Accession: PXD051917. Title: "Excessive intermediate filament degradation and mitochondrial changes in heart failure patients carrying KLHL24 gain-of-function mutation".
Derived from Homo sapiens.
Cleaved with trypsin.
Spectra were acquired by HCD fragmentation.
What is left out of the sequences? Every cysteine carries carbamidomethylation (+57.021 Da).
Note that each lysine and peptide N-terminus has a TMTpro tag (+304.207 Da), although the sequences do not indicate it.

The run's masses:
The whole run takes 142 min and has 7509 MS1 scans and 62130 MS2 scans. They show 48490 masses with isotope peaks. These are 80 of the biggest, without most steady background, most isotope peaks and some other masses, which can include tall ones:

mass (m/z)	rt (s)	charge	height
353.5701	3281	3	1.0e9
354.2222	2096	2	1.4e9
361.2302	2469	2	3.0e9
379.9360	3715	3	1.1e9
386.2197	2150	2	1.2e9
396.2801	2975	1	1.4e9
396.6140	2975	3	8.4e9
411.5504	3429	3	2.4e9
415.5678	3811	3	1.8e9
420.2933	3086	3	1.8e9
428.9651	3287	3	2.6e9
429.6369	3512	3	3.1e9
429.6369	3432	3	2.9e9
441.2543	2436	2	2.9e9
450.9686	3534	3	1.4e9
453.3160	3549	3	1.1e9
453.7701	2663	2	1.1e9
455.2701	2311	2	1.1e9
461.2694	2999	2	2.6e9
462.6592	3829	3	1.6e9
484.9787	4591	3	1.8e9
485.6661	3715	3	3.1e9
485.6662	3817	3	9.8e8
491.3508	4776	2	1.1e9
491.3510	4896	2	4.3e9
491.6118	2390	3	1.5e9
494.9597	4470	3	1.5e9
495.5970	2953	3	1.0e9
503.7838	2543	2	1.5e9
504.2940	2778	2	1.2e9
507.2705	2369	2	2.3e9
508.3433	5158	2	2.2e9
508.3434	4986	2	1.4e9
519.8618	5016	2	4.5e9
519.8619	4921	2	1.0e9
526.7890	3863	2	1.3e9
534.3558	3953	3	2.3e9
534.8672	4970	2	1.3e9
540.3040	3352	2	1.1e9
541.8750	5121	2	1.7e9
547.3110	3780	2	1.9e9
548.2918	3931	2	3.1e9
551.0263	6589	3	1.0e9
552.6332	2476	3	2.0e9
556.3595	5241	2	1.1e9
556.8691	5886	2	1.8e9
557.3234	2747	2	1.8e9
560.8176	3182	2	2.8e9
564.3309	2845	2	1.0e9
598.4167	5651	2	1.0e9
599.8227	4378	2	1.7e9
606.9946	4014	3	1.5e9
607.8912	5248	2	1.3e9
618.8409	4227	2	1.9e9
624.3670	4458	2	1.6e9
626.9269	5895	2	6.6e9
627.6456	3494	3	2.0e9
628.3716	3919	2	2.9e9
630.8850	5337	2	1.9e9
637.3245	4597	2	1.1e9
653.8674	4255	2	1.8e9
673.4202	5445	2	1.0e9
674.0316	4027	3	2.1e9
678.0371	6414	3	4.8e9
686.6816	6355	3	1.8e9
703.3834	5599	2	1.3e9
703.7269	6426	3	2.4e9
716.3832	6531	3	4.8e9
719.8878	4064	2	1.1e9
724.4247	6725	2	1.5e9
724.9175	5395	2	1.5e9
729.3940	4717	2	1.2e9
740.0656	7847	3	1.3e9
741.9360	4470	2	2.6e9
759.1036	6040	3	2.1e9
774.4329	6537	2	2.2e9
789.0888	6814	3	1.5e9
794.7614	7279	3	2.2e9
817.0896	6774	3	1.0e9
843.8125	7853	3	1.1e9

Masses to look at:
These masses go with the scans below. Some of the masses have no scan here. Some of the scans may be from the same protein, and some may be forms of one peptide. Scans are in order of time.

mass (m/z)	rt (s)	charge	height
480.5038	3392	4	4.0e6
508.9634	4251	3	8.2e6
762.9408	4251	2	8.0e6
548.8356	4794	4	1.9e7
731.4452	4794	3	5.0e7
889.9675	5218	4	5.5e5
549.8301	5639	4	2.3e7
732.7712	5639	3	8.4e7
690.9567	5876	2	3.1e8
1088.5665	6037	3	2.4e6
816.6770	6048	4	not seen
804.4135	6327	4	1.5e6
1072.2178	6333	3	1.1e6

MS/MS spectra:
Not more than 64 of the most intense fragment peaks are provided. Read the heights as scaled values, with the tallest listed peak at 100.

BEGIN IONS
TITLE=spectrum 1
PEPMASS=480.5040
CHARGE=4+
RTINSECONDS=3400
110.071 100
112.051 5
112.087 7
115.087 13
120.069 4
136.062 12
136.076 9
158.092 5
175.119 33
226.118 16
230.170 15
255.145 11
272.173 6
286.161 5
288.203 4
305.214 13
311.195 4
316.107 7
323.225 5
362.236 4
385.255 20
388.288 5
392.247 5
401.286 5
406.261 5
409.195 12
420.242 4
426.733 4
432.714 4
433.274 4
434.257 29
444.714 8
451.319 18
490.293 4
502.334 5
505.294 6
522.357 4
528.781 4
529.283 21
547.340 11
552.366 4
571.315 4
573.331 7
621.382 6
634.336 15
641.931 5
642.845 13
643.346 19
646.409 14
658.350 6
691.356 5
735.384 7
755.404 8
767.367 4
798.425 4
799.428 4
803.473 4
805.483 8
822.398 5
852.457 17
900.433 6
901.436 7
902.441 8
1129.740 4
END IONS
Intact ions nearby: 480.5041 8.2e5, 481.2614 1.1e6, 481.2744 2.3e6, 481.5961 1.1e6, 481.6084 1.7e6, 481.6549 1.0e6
Proposed peptide: EHMDAINHDTK
Confidence: 98%
Interpreted peaks: 110.071 [imm H], 286.161 [b2++], 305.214 [tag ion], 406.261 [a1+], 409.195 [b4++], 434.257 [b1+], 444.714 [b5++], 451.319 [y1+], 552.366 [y2+], 571.315 [b2+]
Another precursor seems to contribute: ERPPGTDIPR (3+, m/z 481.27): 175.119 [y1+], 272.173 [y2+], 385.255 [y3+], 658.350 [y6+], 755.404 [y7+], 852.457 [y8+]

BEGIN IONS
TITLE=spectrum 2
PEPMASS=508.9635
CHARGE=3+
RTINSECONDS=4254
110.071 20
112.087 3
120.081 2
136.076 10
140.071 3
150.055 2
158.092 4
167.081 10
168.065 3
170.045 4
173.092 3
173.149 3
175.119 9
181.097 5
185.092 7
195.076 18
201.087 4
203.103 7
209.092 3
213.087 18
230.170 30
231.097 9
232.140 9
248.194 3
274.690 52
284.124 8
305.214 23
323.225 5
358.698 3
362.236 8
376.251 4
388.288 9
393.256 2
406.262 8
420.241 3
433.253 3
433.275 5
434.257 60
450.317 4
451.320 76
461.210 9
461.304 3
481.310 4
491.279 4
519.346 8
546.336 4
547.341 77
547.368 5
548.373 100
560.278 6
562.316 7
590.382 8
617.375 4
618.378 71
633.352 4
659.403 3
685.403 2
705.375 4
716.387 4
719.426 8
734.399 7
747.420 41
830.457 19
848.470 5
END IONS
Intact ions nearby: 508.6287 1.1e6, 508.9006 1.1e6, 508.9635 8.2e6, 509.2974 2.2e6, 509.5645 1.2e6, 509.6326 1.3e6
Proposed peptide: ELAETEPK
Confidence: 99%
Interpreted peaks: 173.092 [int(AE-CO)], 201.087 [int(AE)], 203.103 [int(ET-CO)], 213.087 [int(ET-H2O)], 231.097 [int(ET)], 274.690 [y2++], 305.214 [tag ion], 406.262 [a1+], 434.257 [b1+], 451.320 [y1+], 519.346 [a2+], 547.341 [b2+], 548.373 [y2+], 590.382 [a3+], 618.378 [b3+], 659.403 [y3-H2O+], 719.426 [a4+], 747.420 [b4+], 830.457 [b5-H2O+], 848.470 [b5+]

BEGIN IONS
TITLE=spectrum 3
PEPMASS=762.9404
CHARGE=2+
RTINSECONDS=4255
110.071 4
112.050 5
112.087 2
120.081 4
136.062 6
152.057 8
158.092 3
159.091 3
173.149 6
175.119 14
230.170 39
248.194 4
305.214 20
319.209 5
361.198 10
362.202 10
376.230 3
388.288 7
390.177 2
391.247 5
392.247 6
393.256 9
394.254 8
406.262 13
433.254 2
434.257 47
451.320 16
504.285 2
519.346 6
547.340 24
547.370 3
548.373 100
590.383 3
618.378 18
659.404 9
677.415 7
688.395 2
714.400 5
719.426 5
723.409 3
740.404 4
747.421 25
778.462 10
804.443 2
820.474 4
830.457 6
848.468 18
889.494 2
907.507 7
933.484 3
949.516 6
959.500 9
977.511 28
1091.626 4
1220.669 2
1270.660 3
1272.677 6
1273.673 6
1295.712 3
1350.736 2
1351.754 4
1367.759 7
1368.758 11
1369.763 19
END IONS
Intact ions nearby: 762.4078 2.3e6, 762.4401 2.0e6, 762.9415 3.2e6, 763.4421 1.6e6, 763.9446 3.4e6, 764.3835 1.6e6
Same neutral mass as scan 2, in a different charge state and at about the same time. The peaks in common include that scan's b1+, b2+, b3+, b4+, b5+, y1+ and y2+.
Proposed peptide: ELAETEPK
Confidence: 99%
Interpreted peaks: 305.214 [tag ion], 406.262 [a1+], 434.257 [b1+], 451.320 [y1+], 519.346 [a2+], 547.340 [b2+], 548.373 [y2+], 590.383 [a3+], 618.378 [b3+], 659.404 [y3-H2O+], 677.415 [y3+], 719.426 [a4+], 747.421 [b4+], 778.462 [y4+], 820.474 [a5+], 830.457 [b5-H2O+], 848.468 [b5+], 889.494 [y5-H2O+], 907.507 [y5+], 949.516 [a6+], 959.500 [b6-H2O+], 977.511 [b6+], 1091.626 [y7+]

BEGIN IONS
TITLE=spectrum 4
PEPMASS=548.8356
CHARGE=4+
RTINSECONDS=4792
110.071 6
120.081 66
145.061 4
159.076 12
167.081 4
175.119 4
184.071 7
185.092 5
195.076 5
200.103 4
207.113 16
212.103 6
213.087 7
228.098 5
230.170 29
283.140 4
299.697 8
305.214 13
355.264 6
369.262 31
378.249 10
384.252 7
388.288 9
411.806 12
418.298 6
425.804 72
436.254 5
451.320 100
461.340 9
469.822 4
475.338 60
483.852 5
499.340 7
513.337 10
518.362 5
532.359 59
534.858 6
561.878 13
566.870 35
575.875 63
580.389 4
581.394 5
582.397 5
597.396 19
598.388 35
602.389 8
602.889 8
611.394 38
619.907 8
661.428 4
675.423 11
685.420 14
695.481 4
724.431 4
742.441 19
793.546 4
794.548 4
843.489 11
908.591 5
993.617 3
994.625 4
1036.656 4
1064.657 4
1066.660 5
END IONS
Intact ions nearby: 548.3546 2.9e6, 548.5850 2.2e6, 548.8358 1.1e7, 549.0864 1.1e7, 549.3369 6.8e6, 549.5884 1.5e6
Proposed peptide: KIVNSAQTGSFK
Confidence: 99%
Interpreted peaks: 120.081 [imm F], 145.061 [int(GS)], 159.076 [int(SA)], 200.103 [int(AQ)], 299.697 [y2++], 305.214 [tag ion], 369.262 [b1++], 425.804 [b2++], 451.320 [y1+], 475.338 [b3++], 532.359 [b4++], 566.870 [b5-H2O++], 575.875 [b5++], 598.388 [y2+], 602.389 [b6-H2O++], 602.889 [b6-H2O++ iso1], 611.394 [b6++], 675.423 [b7++], 685.420 [y3+], 724.431 [y4-H2O+], 742.441 [y4+], 843.489 [y5+]

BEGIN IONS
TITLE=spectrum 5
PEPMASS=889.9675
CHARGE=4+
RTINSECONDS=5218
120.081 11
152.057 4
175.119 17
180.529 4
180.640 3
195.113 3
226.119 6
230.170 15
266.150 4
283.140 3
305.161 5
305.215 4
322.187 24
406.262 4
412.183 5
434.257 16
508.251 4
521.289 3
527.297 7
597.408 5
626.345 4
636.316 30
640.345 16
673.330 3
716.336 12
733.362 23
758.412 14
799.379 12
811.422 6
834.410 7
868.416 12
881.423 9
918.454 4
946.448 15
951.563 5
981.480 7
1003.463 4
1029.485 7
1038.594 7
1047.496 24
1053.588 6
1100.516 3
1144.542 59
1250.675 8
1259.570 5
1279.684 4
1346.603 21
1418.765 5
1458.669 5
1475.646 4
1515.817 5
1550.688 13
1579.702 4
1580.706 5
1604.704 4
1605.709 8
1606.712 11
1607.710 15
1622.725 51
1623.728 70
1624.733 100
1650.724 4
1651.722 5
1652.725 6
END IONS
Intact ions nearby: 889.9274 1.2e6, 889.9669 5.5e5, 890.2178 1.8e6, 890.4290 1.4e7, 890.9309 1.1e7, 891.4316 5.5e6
Proposed peptide: HRGQAAQPEPSTGFTATPPAPDSPQEPLVLR
Confidence: 90%
Interpreted peaks: 120.081 [imm F], 175.119 [y1+], 305.215 [tag ion], 527.297 [b7++], 597.408 [y5+], 640.345 [b9++], 758.412 [y14++], 811.422 [b13++], 951.563 [y8+], 1038.594 [y9+], 1053.588 [b7+], 1250.675 [y11+], 1279.684 [b9+], 1418.765 [y13+], 1515.817 [y14+]
Another precursor seems to contribute: ESDYFTPQGEFR (2+, m/z 890.43): 322.187 [y2+], 508.251 [y4+], 521.289 [b2+], 636.316 [b3+], 733.362 [y6+], 799.379 [b4+], 834.410 [y7+], 946.448 [b5+], 981.480 [y8+], 1047.496 [b6+], 1144.542 [b7+], 1259.570 [y10+], 1346.603 [y11+], 1458.669 [b10+]

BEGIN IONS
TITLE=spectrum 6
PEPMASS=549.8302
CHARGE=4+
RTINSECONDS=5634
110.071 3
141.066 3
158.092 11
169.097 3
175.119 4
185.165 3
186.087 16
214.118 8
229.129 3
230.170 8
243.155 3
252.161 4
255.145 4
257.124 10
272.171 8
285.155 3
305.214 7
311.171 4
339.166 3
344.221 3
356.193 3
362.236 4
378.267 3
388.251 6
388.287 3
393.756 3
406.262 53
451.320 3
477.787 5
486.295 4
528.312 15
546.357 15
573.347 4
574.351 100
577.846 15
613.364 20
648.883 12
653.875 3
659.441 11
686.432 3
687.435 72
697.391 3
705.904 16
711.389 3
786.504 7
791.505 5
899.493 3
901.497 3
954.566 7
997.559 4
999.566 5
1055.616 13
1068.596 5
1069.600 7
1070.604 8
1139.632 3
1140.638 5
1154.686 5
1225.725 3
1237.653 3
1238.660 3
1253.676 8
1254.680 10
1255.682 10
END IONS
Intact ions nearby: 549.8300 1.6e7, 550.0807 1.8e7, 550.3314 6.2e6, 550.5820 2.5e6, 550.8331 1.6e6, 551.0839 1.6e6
Proposed peptide: TPALVNAAVTYSKPR
Confidence: 99%
Interpreted peaks: 158.092 [y1-NH3+], 169.097 [int(PA)], 175.119 [y1+], 186.087 [int(NA)], 214.118 [int(VN)], 255.145 [y2-NH3+], 257.124 [int(NAA)], 272.171 [y2+], 285.155 [int(VNA)], 305.214 [tag ion], 356.193 [int(VNAA)], 378.267 [a1+], 406.262 [b1+], 477.787 [y5++], 528.312 [y6++], 546.357 [a3+], 574.351 [b3+], 577.846 [y7++], 613.364 [y8++], 648.883 [y9++], 659.441 [a4+], 687.435 [b4+], 697.391 [y10-NH3++], 705.904 [y10++], 786.504 [b5+], 791.505 [y4+], 954.566 [y5+], 1055.616 [y6+], 1154.686 [y7+], 1225.725 [y8+]

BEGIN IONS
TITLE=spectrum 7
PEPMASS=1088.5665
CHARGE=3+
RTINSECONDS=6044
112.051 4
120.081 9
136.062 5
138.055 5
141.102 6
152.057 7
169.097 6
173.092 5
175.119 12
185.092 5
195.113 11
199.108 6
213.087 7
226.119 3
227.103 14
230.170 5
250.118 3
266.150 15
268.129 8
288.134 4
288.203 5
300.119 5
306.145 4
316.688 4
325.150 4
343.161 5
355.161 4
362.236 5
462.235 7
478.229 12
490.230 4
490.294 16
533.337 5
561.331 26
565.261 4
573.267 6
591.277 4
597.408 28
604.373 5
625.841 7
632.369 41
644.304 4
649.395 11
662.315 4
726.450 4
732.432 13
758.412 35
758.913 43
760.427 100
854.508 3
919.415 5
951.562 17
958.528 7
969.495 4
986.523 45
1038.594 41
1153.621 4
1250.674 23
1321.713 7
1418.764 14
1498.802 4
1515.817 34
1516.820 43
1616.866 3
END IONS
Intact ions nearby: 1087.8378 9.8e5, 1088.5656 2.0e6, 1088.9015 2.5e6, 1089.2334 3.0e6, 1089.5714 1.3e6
Compared with scan 5, this peptide measures about 293.16 Da lighter. The peaks in common include that scan's y1+, y5+, y8+, y9+, y11+, y13+, y14+ and y14++. Moved by the same mass: that scan's b7+ to 760.427 (b5+ here), b9+ to 986.523 (b7+ here).
Proposed peptide: GQAAQPEPSTGFTATPPAPDSPQEPLVLR
Confidence: 99%
Interpreted peaks: 120.081 [imm F], 141.102 [int(PA-CO)], 169.097 [int(PA)], 173.092 [int(TA)], 175.119 [y1+], 185.092 [int(PS)], 195.113 [int(PP)], 199.108 [int(TP)], 213.087 [int(PD)], 226.119 [int(QP)], 227.103 [int(PE)], 266.150 [int(PPA)], 288.134 [int(TGF-H2O)], 288.203 [y2+], 300.119 [int(PDS)], 306.145 [int(TGF)], 343.161 [int(PSTG)], 355.161 [int(QPE)], 362.236 [b1+], 478.229 [int(PPAPD)], 490.230 [int(PSTGF)], 490.294 [b2+], 533.337 [a3+], 561.331 [b3+], 565.261 [int(PPAPDS)], 591.277 [int(PSTGFT)], 597.408 [y5+], 604.373 [a4+], 625.841 [y11++], 632.369 [b4+], 726.450 [y6+], 732.432 [a5+], 758.412 [y14++], 758.913 [y14++ iso1], 760.427 [b5+], 854.508 [y7+], 951.562 [y8+], 958.528 [a7+], 969.495 [b7-NH3+], 986.523 [b7+], 1038.594 [y9+], 1153.621 [y10+], 1250.674 [y11+], 1321.713 [y12+], 1418.764 [y13+], 1498.802 [y14-NH3+], 1515.817 [y14+], 1516.820 [y14+ iso1], 1616.866 [y15+]

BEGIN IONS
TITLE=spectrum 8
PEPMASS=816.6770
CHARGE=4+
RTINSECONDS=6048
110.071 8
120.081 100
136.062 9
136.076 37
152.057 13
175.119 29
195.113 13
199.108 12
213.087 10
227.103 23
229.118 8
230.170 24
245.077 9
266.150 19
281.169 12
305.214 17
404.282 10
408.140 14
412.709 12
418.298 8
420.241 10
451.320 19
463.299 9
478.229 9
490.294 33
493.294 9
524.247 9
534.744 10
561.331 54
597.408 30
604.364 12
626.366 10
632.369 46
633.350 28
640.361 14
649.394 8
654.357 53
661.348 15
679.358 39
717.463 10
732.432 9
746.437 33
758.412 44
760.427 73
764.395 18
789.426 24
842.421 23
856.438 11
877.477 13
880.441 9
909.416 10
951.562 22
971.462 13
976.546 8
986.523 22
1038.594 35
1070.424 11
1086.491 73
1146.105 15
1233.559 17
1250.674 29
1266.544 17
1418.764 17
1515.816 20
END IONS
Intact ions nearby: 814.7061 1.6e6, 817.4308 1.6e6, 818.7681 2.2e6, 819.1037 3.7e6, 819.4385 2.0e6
Same neutral mass as scan 7, in a different charge state and at about the same time. The peaks in common include scan 7's y1+, y5+, y8+, y9+, y11+, y13+, y14+ and y14++.
Proposed peptide: GQAAQPEPSTGFTATPPAPDSPQEPLVLR
Confidence: 90%
Interpreted peaks: 120.081 [imm F], 175.119 [y1+], 195.113 [int(PP)], 199.108 [int(TP)], 213.087 [int(PD)], 227.103 [int(PE)], 266.150 [int(PPA)], 305.214 [tag ion], 478.229 [int(PPAPD)], 490.294 [b2+], 561.331 [b3+], 597.408 [y5+], 632.369 [b4+], 732.432 [a5+], 758.412 [y14++], 760.427 [b5+], 951.562 [y8+], 986.523 [b7+], 1038.594 [y9+], 1250.674 [y11+], 1418.764 [y13+], 1515.816 [y14+]

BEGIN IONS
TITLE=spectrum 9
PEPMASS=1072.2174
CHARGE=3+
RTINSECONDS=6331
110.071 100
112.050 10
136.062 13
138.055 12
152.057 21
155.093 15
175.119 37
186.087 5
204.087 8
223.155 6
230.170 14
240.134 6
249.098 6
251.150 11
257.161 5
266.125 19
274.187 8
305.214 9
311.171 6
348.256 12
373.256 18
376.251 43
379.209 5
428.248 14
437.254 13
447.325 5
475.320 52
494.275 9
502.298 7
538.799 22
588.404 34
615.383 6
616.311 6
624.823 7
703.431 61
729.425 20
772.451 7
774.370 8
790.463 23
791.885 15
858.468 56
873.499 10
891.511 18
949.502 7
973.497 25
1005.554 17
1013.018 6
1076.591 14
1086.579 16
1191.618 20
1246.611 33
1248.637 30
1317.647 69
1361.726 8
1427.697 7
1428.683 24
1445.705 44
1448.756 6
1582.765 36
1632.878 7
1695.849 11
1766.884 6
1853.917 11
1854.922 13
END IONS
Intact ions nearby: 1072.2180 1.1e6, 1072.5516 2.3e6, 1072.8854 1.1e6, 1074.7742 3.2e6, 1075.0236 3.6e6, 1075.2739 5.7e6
Proposed peptide: AVLDSTNADGISALHQACIDENLEVVR
Confidence: 99%
Interpreted peaks: 110.071 [imm H], 175.119 [y1+], 186.087 [int(NA)], 223.155 [int(LH-CO)], 251.150 [int(LH)], 257.161 [y2-NH3+], 266.125 [int(HQ)], 274.187 [y2+], 305.214 [tag ion], 348.256 [a1+], 373.256 [y3+], 376.251 [b1+], 379.209 [int(LHQ)], 447.325 [a2+], 475.320 [b2+], 502.298 [y4+], 588.404 [b3+], 615.383 [y5+], 703.431 [b4+], 729.425 [y6+], 772.451 [b5-H2O+], 790.463 [b5+], 791.885 [y13++], 858.468 [y7+], 873.499 [b6-H2O+], 891.511 [b6+], 949.502 [b16++], 973.497 [y8+], 1005.554 [b7+], 1076.591 [b8+], 1086.579 [y9+], 1191.618 [b9+], 1246.611 [y10+], 1248.637 [b10+], 1317.647 [y11+], 1361.726 [b11+], 1427.697 [y12-H2O+], 1428.683 [y12-NH3+], 1445.705 [y12+], 1448.756 [b12+], 1582.765 [y13+], 1632.878 [b14+], 1695.849 [y14+], 1766.884 [y15+], 1853.917 [y16+], 1854.922 [y16+ iso1]

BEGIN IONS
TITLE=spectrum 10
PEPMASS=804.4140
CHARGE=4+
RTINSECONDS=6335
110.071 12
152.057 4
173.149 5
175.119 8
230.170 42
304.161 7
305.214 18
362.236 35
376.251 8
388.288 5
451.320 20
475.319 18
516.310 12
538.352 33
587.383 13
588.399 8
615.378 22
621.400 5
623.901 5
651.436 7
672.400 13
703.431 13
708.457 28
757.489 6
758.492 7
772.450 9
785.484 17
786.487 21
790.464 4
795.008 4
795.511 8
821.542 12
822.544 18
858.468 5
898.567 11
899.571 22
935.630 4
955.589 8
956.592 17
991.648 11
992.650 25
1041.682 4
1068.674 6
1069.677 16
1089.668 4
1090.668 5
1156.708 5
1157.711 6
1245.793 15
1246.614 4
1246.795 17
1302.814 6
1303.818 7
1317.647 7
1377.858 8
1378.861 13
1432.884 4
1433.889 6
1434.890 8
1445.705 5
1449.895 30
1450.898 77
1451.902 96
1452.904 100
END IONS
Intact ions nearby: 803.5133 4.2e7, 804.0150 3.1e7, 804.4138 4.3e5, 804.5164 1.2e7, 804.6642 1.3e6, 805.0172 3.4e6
Same neutral mass as scan 9, at another charge and at about the same time. Shared peaks include scan 9's b4+, b5+, y1+, y5+, y7+, y10+, y11+ and y12+.
Proposed peptide: AVLDSTNADGISALHQACIDENLEVVR
Confidence: 90%
Interpreted peaks: 110.071 [imm H], 175.119 [y1+], 305.214 [tag ion], 376.251 [b1+], 475.319 [b2+], 588.399 [b3+], 615.378 [y5+], 703.431 [b4+], 772.450 [b5-H2O+], 790.464 [b5+], 858.468 [y7+], 1246.614 [y10+], 1317.647 [y11+], 1445.705 [y12+]
Another precursor seems to contribute: GPGVGLLGISK (2+, m/z 803.51): 451.320 [y1+], 516.310 [b3+], 538.352 [y2+], 651.436 [y3+], 672.400 [b5+], 708.457 [y4+], 785.484 [b6+], 821.542 [y5+], 898.567 [b7+], 955.589 [b8+], 991.648 [y7+], 1068.674 [b9+]

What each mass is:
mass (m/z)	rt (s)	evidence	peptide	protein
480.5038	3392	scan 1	EHMDAINHDTK	SMC3
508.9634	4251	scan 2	ELAETEPK	SMC3
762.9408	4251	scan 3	ELAETEPK	SMC3
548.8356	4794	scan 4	KIVNSAQTGSFK	ATP5MG
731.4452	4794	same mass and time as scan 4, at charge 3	KIVNSAQTGSFK	ATP5MG
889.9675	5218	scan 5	HRGQAAQPEPSTGFTATPPAPDSPQEPLVLR	TMUB1
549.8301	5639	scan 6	TPALVNAAVTYSKPR	ATP5MG
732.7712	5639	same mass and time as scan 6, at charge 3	TPALVNAAVTYSKPR	ATP5MG
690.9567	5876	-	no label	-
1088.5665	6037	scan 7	GQAAQPEPSTGFTATPPAPDSPQEPLVLR	TMUB1
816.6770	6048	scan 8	GQAAQPEPSTGFTATPPAPDSPQEPLVLR	TMUB1
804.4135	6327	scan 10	AVLDSTNADGISALHQACIDENLEVVR	PPP1R12C
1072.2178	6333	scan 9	AVLDSTNADGISALHQACIDENLEVVR	PPP1R12C

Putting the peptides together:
- Scans 1, 2 and 3: 2 peptides of Structural maintenance of chromosomes protein 3 (SMC3, Q9UQE7). These scans cover residues 343-350 and 910-920 of its 1217 residues.
- Scans 4 and 6: 2 peptides of ATP synthase F(0) complex subunit g, mitochondrial (ATP5MG, O75964). These scans cover residues 12-26 and 55-66 of its 103 residues.
- Scans 5, 7 and 8: 2 peptides of Transmembrane and ubiquitin-like domain-containing protein 1 (TMUB1, Q9BVT8). These scans cover residues 76-106 of its 246 residues.